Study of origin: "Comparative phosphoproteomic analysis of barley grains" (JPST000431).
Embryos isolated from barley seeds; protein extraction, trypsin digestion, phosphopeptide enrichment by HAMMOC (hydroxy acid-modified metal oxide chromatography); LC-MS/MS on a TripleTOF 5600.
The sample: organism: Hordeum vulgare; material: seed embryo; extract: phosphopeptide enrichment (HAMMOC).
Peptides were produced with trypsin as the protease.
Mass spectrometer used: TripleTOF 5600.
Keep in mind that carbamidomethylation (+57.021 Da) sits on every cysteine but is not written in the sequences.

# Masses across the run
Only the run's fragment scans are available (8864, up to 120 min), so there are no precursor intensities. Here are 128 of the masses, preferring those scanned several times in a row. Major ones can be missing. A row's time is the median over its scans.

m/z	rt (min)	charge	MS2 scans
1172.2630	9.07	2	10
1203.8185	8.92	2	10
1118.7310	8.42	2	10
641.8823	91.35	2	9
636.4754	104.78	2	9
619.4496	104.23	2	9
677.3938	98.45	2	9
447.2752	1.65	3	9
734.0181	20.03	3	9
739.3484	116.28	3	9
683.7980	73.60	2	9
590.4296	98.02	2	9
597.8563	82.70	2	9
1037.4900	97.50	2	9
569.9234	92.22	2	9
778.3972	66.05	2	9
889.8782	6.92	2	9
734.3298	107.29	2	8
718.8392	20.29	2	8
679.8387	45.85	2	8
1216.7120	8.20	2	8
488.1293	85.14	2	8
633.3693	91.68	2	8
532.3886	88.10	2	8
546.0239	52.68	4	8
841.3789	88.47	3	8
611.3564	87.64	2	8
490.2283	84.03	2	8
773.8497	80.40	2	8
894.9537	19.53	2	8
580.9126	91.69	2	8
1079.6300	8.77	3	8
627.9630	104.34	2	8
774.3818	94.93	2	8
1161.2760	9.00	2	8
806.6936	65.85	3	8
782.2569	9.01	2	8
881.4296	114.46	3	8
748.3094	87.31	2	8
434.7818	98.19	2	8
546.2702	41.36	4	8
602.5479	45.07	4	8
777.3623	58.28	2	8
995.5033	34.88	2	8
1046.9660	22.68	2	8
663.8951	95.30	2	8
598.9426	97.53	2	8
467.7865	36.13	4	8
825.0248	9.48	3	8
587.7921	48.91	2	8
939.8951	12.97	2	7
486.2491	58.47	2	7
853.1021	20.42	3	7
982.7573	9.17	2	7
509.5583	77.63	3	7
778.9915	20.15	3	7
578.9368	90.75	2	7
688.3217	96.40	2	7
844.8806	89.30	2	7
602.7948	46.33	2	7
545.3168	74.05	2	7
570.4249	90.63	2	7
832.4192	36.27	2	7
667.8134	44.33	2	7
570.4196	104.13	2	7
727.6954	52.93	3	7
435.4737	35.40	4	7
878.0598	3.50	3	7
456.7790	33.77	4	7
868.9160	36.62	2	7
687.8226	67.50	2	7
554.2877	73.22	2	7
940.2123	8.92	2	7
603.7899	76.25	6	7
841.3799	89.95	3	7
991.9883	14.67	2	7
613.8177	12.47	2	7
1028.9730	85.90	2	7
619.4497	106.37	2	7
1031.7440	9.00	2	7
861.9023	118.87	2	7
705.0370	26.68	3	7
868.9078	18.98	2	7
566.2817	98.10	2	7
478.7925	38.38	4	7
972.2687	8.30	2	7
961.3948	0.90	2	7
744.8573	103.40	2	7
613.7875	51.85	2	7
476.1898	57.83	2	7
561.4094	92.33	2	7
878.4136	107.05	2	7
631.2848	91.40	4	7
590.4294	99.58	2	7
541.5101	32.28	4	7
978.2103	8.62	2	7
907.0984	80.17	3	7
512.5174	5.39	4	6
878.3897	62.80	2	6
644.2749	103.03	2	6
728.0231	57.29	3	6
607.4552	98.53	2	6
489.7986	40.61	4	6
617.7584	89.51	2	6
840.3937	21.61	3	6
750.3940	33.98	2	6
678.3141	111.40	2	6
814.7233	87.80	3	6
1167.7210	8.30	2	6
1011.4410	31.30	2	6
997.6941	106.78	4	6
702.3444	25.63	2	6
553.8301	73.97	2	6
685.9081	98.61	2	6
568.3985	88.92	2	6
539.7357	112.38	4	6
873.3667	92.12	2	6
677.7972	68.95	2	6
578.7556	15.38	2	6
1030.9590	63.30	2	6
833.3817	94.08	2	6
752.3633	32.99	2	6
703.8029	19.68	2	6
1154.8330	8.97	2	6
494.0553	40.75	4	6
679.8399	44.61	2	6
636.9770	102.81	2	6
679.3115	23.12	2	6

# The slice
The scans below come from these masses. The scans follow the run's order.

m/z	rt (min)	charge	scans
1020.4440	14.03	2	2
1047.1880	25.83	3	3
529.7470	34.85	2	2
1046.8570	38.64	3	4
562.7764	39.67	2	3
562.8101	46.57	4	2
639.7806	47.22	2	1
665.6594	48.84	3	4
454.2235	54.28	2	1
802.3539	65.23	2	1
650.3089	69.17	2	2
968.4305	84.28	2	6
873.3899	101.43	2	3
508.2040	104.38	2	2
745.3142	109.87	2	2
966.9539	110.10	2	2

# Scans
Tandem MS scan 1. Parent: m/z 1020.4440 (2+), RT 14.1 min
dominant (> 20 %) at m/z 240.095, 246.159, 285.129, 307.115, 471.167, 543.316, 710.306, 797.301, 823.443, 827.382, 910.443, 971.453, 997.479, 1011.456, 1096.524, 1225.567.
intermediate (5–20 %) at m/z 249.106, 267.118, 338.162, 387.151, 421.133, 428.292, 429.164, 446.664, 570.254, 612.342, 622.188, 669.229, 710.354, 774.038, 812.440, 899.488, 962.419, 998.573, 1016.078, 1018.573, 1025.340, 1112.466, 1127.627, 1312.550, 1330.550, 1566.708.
Ions assigned: 997.479: y9, 543.316: y5, 910.443: y8, 240.095: b2-H2O, 971.453: precursor-H3PO4++, 797.301: b7-H2O, 1011.456: precursor-H2O++, 1096.524: y10, 1225.567: y11, 246.159: y2, 827.382: y15++, 899.488: y9-H3PO4, 387.151: b3, 429.164: internal-ESPD, 1566.708: y14, 612.342: y6-H2O, 998.573: y10-H3PO4, 1127.627: y11-H3PO4, 669.229: b6-NH3, 1312.550: b12-H3PO4
Possible peptides:
1. QQ(+0.98)ESPDEEVSS(+79.97)LSPTVAR | 25%
2. Q(+0.98)QESPDEEVSS(+79.97)LSPTVAR | 20%
3. anything else | 55%

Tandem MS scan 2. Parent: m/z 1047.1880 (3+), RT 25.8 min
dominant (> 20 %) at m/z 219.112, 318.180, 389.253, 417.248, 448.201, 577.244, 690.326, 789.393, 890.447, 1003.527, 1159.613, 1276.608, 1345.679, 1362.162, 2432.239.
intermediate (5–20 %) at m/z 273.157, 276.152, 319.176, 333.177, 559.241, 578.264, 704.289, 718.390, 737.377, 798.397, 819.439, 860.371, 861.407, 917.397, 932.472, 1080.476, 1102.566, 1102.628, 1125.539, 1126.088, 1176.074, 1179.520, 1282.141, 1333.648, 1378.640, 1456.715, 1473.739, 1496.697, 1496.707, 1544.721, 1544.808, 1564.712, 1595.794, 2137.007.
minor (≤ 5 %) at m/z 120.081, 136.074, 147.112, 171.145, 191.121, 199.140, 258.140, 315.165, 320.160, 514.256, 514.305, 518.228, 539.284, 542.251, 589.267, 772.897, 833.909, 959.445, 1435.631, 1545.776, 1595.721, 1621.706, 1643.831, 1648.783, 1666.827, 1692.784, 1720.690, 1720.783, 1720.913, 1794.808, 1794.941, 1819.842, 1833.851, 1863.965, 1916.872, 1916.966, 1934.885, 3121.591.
Ions assigned: 318.180: b3, 1003.527: y9, 690.326: y6, 417.248: b4, 890.447: y8, 577.244: y5, 1362.162: y27++, 448.201: y4, 789.393: y7, 1159.613: y11, 1345.679: y13, 389.253: a4, 219.112: b2, 1276.608: b13, 2432.239: b25-H2O, 1544.808: y15, 333.177: y3, 2137.007: b22, 718.390: b7, 1595.794: b16, 1333.648: b14, 932.472: y18++, 737.377: y14++, 1473.739: y14, 559.241: y5-H2O, 819.439: b8, 276.152: y2, 1456.715: y14-NH3, 1496.707: b15, 1666.827: b17, 772.897: y15++, 1833.851: b19-H2O, 136.074: Imm-Y, 147.112: y1, 320.160: internal-VGY, 514.305: b5, 315.165: y3-H2O, 258.140: y2-H2O, 1643.831: y16, 120.081: Imm-F, 191.121: a2, 1648.783: b17-H2O, 1863.965: y18
Possible peptides:
1. AFVVPGFTDADGVGYVAQGEGVLTVIEN(+0.98)GEK | 99%

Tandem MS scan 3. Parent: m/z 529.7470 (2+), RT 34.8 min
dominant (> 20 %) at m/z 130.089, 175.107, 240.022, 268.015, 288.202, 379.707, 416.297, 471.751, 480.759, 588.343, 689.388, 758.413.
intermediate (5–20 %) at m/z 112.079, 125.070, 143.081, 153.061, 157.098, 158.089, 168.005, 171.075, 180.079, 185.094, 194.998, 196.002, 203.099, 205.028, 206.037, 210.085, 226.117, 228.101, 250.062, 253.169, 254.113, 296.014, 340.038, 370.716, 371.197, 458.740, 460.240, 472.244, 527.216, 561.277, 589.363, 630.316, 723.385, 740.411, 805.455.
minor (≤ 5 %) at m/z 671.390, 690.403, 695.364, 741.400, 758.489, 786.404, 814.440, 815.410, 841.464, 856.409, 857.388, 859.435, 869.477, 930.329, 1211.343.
Ions assigned: 416.297: y3, 758.413: y7-H3PO4, 480.759: precursor-H3PO4++, 689.388: y6, 379.707: y7-H3PO4++, 588.343: y5, 175.107: a2, 203.099: b2, 185.094: b2-H2O, 671.390: y6-H2O
Possible peptides:
1. TTS(+79.97)TGDLRK | 98%

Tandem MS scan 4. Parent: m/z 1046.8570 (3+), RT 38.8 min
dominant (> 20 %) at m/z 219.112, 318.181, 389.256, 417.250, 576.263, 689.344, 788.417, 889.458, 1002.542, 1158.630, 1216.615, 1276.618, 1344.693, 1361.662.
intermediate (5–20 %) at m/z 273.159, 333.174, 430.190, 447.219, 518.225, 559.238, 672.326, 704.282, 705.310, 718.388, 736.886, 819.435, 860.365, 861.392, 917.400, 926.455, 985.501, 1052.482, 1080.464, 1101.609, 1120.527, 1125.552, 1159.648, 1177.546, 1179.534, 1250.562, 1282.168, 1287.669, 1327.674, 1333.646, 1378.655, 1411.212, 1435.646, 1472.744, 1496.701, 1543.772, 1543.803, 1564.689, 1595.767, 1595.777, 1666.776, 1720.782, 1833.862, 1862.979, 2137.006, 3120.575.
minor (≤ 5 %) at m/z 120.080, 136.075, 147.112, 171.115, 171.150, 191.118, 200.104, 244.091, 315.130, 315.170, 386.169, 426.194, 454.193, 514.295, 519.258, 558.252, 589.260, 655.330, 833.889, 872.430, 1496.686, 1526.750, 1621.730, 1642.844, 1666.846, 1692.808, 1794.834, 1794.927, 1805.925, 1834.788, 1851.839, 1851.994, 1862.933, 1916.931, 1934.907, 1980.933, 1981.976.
Relative to scan 2, this peptide measures about 0.99 Da lighter. Shared peaks include that scan's b8, b13, b14, b15, b16, b22, y1 and y3. Shifted by that mass: scan 2's y4 to 447.219, y5 to 576.263, y6 to 689.344, y7 to 788.417, y8 to 889.458.
Ions assigned: 318.181: b3, 889.458: y8, 1002.542: y9, 689.344: y6, 417.250: b4, 1361.662: y27++, 1344.693: y13, 788.417: y7, 576.263: y5, 1158.630: y11, 219.112: b2, 1276.618: b13, 389.256: a4, 447.219: y4, 1543.803: y15, 1287.669: y12, 1496.701: b15, 718.388: b7, 2137.006: b22, 1333.646: b14, 1101.609: y10, 1472.744: y14, 333.174: y3, 672.326: y6-NH3, 518.225: internal-PGFTD, 559.238: y5-NH3, 736.886: y14++, 1595.777: b16, 1177.546: b12, 1120.527: b11, 1833.862: b19-H2O, 819.435: b8, 1327.674: y13-NH3, 430.190: y4-NH3, 985.501: y9-NH3, 1411.212: y28++, 191.118: a2, 558.252: y5-H2O, 589.260: internal-PGFTDA, 1642.844: y16, 136.075: Imm-Y, 1526.750: y15-NH3, 315.170: y3-H2O, 872.430: y8-NH3, 514.295: b5, 147.112: y1, 1980.933: b20, 315.130: internal-QGE, 1862.933: y18, 244.091: internal-EN, 200.104: internal-AQ, 120.080: Imm-F, 1805.925: y17
Possible peptides:
1. AFVVPGFTDADGVGYVAQGEGVLTVIENGEK | 99%

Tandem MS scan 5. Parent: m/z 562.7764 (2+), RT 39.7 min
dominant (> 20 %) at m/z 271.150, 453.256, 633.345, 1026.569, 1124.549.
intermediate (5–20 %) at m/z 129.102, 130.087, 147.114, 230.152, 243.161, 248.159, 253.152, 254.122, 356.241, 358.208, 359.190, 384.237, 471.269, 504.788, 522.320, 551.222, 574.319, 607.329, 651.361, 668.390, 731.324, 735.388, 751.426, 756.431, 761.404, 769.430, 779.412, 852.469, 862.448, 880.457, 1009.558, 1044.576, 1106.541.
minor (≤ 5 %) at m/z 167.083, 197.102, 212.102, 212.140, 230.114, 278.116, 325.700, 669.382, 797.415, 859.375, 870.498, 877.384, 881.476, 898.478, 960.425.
Ions assigned: 1124.549: precursor, 453.256: b5-H3PO4, 271.150: b3, 248.159: y2, 574.319: y5, 129.102: y1-H2O, 779.412: b8-H3PO4, 359.190: y3-NH3, 651.361: b7-H3PO4, 731.324: b7-H2O, 147.114: y1, 384.237: b4, 230.152: y2-H2O, 356.241: a4, 130.087: y1-NH3, 880.457: b9-H3PO4, 254.122: b3-NH3, 358.208: y3-H2O, 756.431: y7-H3PO4, 243.161: a3, 877.384: b8, 212.102: internal-TQ-H2O, 859.375: b8-H2O, 230.114: internal-TQ, 960.425: b9-H2O
Possible peptides:
1. GGRLS(+79.97)PTQTK | 99%

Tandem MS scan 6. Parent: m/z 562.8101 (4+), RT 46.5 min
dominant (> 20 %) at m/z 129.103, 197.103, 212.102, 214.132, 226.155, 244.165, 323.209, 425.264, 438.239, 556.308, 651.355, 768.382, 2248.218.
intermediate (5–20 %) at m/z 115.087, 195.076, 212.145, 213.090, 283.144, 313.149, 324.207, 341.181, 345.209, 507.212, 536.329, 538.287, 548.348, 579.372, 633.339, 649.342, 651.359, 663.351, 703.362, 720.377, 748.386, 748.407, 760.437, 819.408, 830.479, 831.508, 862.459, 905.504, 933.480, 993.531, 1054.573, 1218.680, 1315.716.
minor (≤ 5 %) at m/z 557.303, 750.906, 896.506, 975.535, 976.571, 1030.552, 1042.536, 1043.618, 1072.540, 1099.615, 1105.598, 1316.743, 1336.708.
Ions assigned: 2248.218: precursor, 226.155: y2-H2O, 556.308: y5, 323.209: internal-PPK, 129.103: y1-H2O, 197.103: b2-NH3, 768.382: y7, 244.165: y2, 214.132: b2, 536.329: b5, 313.149: internal-PNT, 933.480: b9, 993.531: y9, 633.339: b6-H2O, 1315.716: y12, 651.359: b6, 345.209: y3, 341.181: internal-PKD, 748.407: b7, 1218.680: y11, 862.459: b8, 975.535: y9-H2O, 1030.552: b10, 1042.536: b20-H2O++, 750.906: y14++
Possible peptides:
1. GRPPKDPNAPPKPKPDPNTPK | 99%

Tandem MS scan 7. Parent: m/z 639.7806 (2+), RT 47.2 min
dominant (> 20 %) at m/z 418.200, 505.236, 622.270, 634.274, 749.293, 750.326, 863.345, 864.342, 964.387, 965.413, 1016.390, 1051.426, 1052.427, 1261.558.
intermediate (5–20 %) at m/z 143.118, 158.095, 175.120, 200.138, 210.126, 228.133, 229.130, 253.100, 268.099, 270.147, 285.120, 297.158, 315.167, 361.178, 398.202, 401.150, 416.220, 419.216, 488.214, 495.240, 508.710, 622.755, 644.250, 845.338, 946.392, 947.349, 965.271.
Ions assigned: 505.236: y5, 634.274: y6, 1051.426: y10, 964.387: y9, 863.345: y8, 749.293: y7, 418.200: y4, 228.133: b3, 398.202: b5-H2O, 315.167: b4, 361.178: y3, 175.120: y1, 488.214: y5-NH3, 297.158: b4-H2O, 416.220: b5, 845.338: y8-H2O, 158.095: y1-NH3, 200.138: a3, 210.126: b3-H2O, 946.392: y9-H2O
Possible peptides:
1. GGLSTNDESGGER | 99%

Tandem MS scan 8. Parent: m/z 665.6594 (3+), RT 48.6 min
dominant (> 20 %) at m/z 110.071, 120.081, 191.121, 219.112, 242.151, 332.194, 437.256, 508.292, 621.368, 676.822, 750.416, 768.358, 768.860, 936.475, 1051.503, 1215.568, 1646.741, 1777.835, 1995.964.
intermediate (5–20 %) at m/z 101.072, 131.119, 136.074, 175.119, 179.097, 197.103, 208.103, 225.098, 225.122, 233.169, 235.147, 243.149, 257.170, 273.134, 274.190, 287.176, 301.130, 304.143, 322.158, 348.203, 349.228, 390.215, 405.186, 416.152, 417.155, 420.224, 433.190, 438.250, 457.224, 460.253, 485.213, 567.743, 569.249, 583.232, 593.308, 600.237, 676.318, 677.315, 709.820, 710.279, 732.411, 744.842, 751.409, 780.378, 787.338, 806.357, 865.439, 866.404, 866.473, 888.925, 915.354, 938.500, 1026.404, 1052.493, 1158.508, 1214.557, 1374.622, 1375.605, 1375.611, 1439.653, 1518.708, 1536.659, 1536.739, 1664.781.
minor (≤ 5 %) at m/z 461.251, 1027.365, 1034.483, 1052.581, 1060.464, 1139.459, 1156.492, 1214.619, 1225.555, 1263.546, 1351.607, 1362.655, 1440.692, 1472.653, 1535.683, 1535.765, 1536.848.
Ions assigned: 508.292: y4, 1646.741: y14-NH3, 219.112: b2, 1051.503: y9, 120.081: Imm-F, 191.121: a2, 621.368: y5, 768.358: y13++, 936.475: y8, 750.416: y6, 242.151: internal-LQ, 437.256: y3, 110.071: Imm-H, 332.194: b3, 225.098: internal-SH, 175.119: y1, 1214.557: y10, 460.253: b4, 865.439: y7, 301.130: internal-HY, 600.237: internal-PSHYD, 274.190: y2, 1374.622: b12, 1518.708: y13-NH3, 136.074: Imm-Y, 420.224: y3-NH3, 676.318: y11++, 485.213: internal-PSHY, 273.134: internal-HY-CO, 416.152: internal-HYD, 732.411: y6-H2O, 888.925: y15++, 197.103: internal-SH-CO, 101.072: Imm-Q, 1351.607: y11, 1034.483: y9-NH3, 1535.683: y13
Possible peptides:
1. AFLQPSHYDADEIAYVR | 99%

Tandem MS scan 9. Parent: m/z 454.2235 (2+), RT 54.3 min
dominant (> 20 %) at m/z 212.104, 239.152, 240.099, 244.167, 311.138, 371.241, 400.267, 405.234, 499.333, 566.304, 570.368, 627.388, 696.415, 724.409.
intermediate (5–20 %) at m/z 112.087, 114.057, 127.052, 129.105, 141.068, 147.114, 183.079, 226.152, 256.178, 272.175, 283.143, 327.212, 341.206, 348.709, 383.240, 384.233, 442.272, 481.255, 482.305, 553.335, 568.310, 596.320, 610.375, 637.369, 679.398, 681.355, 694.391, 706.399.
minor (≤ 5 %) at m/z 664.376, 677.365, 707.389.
Ions assigned: 240.099: b3-H3PO4, 405.234: precursor-H3PO4++, 499.333: y4, 570.368: y5, 400.267: y3, 244.167: y2, 311.138: b4-H3PO4, 627.388: y6, 696.415: y7-H3PO4, 566.304: b6-H3PO4, 256.178: internal-VR, 482.305: y4-NH3, 383.240: y3-NH3, 327.212: internal-AVR, 348.709: y7-H3PO4++, 384.233: internal-GAVR, 112.087: Imm-R-NH3, 114.057: b1, 553.335: y5-NH3, 147.114: y1, 183.079: b2-H3PO4, 610.375: y6-NH3
Possible peptides:
1. (+42.01)-AS(+79.97)GAVRPK | 99%

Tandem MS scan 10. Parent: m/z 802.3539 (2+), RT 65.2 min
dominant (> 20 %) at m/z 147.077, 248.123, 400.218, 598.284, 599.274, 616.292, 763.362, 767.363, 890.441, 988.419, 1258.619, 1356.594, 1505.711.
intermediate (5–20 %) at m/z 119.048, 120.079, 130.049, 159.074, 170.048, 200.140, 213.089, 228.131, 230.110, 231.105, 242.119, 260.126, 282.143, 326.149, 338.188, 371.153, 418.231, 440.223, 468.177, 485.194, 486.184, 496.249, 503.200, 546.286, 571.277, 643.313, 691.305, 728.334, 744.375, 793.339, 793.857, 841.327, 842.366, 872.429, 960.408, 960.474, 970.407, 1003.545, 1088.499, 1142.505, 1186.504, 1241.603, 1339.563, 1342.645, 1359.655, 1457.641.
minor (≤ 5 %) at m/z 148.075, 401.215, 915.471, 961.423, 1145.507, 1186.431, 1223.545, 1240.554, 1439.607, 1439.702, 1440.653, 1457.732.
Ions assigned: 248.123: y2, 616.292: b6, 988.419: y9, 147.077: y1, 1258.619: b13-H3PO4, 598.284: b6-H2O, 599.274: b6-NH3, 400.218: y4-H2O, 763.362: b7, 890.441: y9-H3PO4, 1356.594: b13, 793.339: precursor-H2O++, 546.286: y5, 486.184: b5-NH3, 485.194: b5-H2O, 130.049: y1-NH3, 230.110: y2-H2O, 503.200: b5, 1088.499: b11-H3PO4, 418.231: y4, 1457.641: b14, 260.126: b3, 371.153: b4-H2O, 1359.655: b14-H3PO4, 970.407: y9-H2O, 1339.563: b13-NH3, 120.079: Imm-F, 159.074: b2, 1145.507: b12-H3PO4, 1439.607: b14-H2O
Possible peptides:
1. SATENIFGS(+79.97)AQGLTQ | 99%

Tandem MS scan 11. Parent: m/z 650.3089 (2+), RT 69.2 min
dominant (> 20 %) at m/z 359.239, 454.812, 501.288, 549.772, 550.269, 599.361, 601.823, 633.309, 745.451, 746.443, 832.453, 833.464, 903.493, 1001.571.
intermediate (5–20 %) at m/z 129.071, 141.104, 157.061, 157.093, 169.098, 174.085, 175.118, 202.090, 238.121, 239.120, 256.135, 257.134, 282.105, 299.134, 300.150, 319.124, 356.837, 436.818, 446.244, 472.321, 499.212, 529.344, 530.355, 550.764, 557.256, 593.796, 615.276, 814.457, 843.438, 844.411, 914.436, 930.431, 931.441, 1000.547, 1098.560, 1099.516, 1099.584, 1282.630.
Ions assigned: 549.772: y10++, 359.239: y3, 299.134: b3, 529.344: y5, 175.118: y1, 174.085: a2, 282.105: b3-NH3, 472.321: y4, 1000.547: y10-H3PO4
Possible peptides:
1. NSPASFS(+79.97)GLLAR | 75%
2. NSPAS(+79.97)FSGLLAR | 20%
The fragments leave the site open.

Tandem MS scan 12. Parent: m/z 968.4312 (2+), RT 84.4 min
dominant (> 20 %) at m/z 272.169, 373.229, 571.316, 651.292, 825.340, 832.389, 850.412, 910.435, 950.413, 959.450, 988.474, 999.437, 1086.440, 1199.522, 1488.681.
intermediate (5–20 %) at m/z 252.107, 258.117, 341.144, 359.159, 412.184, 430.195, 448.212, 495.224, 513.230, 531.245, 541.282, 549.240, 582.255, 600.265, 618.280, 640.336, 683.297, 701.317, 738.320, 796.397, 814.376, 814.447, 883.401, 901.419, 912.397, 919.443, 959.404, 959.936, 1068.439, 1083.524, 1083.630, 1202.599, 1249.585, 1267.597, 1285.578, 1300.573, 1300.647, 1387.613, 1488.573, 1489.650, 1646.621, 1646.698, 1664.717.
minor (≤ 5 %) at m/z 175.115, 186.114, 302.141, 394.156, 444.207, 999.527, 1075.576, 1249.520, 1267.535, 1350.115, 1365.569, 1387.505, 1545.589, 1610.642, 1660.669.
Ions assigned: 1086.440: y10, 571.316: y5, 272.169: y2, 1199.522: y11, 988.474: y10-H3PO4, 1488.681: y14, 825.340: y7, 850.412: b9, 832.389: b9-H2O, 1300.573: y12, 912.397: y8, 738.320: y6, 1387.613: y13, 531.245: b6-H2O, 600.265: y11++, 919.443: precursor-H3PO4++, 1646.698: b17-H2O, 448.212: b5, 430.195: b5-H2O, 359.159: b4-H2O, 640.336: y6-H3PO4, 959.936: precursor-NH3++, 1202.599: y12-H3PO4, 618.280: b7-H2O, 1068.439: y10-H2O, 1664.717: b17, 175.115: y1
Possible peptides:
1. SSTTATSTLSSSSS(+79.97)PTTPR | 50%
2. SSTTATSTLSSSSSPTT(+79.97)PR | 45%
The fragments leave the site open.

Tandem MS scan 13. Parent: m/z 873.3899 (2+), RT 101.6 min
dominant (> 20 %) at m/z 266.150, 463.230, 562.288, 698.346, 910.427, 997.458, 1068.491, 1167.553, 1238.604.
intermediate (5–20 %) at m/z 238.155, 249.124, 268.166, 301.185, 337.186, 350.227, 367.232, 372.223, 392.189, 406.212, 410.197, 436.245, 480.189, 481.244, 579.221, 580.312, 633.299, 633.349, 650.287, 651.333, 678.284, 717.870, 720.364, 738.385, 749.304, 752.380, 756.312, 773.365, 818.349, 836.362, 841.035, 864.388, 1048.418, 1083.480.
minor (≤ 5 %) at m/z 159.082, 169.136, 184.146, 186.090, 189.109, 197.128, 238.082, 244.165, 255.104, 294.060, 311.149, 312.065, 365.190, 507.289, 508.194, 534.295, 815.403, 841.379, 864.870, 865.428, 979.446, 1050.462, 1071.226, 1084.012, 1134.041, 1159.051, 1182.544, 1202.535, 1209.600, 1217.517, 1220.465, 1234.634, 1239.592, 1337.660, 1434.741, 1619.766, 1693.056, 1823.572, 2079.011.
Ions assigned: 698.346: y8, 1068.491: y12, 997.458: y11, 910.427: y10, 1167.553: y13, 1238.604: y14, 481.244: b6-H3PO4, 372.223: y4, 717.870: y16++, 580.312: b7-H3PO4, 678.284: b7, 836.362: b9, 651.333: b8-H3PO4, 752.380: y17-H3PO4++, 1048.418: b11, 864.388: precursor-H2O++, 367.232: internal-PVAV, 268.166: internal-PVA, 579.221: b6, 650.287: a7, 738.385: b9-H3PO4, 301.185: y3, 410.197: b5-H3PO4, 818.349: b9-H2O, 312.065: b3, 864.870: precursor-NH3++, 979.446: y11-H2O, 244.165: y2, 1337.660: y15, 197.128: internal-PV, 1434.741: y16
Possible peptides:
1. GSS(+79.97)PVAVASPDPGGDAGPK | 95%

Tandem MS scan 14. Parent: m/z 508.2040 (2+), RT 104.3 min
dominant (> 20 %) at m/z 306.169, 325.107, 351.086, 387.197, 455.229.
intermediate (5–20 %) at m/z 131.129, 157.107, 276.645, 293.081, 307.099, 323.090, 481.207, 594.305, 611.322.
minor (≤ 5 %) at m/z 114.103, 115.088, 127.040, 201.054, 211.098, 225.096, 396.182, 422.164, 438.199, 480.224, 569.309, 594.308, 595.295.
Ions assigned: no assignments
Possible peptides: unknown

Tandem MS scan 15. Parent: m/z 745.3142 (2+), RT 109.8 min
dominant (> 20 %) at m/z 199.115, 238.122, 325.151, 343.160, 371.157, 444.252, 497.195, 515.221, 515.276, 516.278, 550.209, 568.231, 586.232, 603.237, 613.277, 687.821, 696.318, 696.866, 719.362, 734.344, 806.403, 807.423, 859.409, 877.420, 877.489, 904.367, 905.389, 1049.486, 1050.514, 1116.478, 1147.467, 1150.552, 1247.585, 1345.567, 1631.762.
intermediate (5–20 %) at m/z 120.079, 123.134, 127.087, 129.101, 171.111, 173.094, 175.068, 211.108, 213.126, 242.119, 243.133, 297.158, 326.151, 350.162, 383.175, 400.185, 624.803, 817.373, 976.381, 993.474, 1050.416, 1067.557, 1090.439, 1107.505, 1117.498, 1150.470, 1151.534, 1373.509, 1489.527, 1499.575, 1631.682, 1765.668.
Ions assigned: 1345.567: y13, 1049.486: y11-H3PO4, 696.318: precursor-H3PO4++, 806.403: y8-H3PO4, 371.157: internal-PTGD, 904.367: y8, 497.195: b6-H2O, 719.362: y7-H3PO4, 1247.585: y13-H3PO4, 343.160: b4, 325.151: b4-H2O, 1147.467: y11, 444.252: y4-H3PO4, 568.231: b7-H2O, 515.276: y5-H3PO4, 1150.552: y12-H3PO4, 1116.478: b13-H3PO4, 120.079: Imm-F, 400.185: b5, 129.101: y1-H2O, 1090.439: y10
Possible peptides:
1. SGPTGDASGFAS(+79.97)VEK | 99%

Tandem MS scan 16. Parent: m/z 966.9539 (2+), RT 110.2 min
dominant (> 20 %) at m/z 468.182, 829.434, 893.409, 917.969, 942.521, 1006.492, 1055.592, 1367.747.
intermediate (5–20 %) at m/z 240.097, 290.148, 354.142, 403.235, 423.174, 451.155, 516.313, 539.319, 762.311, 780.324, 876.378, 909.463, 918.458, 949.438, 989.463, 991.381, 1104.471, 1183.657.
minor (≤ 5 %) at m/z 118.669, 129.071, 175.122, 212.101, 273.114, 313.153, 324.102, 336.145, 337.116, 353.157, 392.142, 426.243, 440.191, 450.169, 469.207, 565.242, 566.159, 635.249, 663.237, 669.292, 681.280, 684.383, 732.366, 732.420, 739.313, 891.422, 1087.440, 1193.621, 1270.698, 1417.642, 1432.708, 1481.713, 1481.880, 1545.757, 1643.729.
Ions assigned: 829.434: y7, 917.969: precursor-H3PO4++, 468.182: b4-H3PO4, 1367.747: y12, 942.521: y8, 1006.492: b9-H3PO4, 893.409: b8-H3PO4, 1055.592: y9, 1104.471: b9, 991.381: b8, 780.324: b7-H3PO4, 354.142: b3-H3PO4, 516.313: y4, 539.319: internal-PSQLL, 290.148: y2, 240.097: b2-H3PO4, 403.235: y3, 1183.657: y10, 1270.698: y11, 566.159: b4, 684.383: y12++, 313.153: internal-PSQ, 565.242: b5-H3PO4, 175.122: y1, 212.101: internal-NP, 1087.440: b9-NH3, 1432.708: b13-H3PO4
Possible peptides:
1. (+42.01)-S(+79.97)QNNPSQLLPSELIDR | 99%

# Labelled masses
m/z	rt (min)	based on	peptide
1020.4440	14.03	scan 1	QQ(+0.98)ESPDEEVSS(+79.97)LSPTVAR (only a guess)
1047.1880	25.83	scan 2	AFVVPGFTDADGVGYVAQGEGVLTVIEN(+0.98)GEK
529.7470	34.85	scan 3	TTS(+79.97)TGDLRK
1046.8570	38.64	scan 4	AFVVPGFTDADGVGYVAQGEGVLTVIENGEK
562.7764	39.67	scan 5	GGRLS(+79.97)PTQTK
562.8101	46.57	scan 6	GRPPKDPNAPPKPKPDPNTPK
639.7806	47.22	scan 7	GGLSTNDESGGER
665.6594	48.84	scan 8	AFLQPSHYDADEIAYVR
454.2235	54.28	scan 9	(+42.01)-AS(+79.97)GAVRPK
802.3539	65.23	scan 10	SATENIFGS(+79.97)AQGLTQ
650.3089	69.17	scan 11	NSPASFS(+79.97)GLLAR (site uncertain)
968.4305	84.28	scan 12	SSTTATSTLSSSSS(+79.97)PTTPR (site uncertain)
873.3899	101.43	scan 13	GSS(+79.97)PVAVASPDPGGDAGPK
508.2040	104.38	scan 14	unlabelled
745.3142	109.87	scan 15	SGPTGDASGFAS(+79.97)VEK
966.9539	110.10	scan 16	(+42.01)-S(+79.97)QNNPSQLLPSELIDR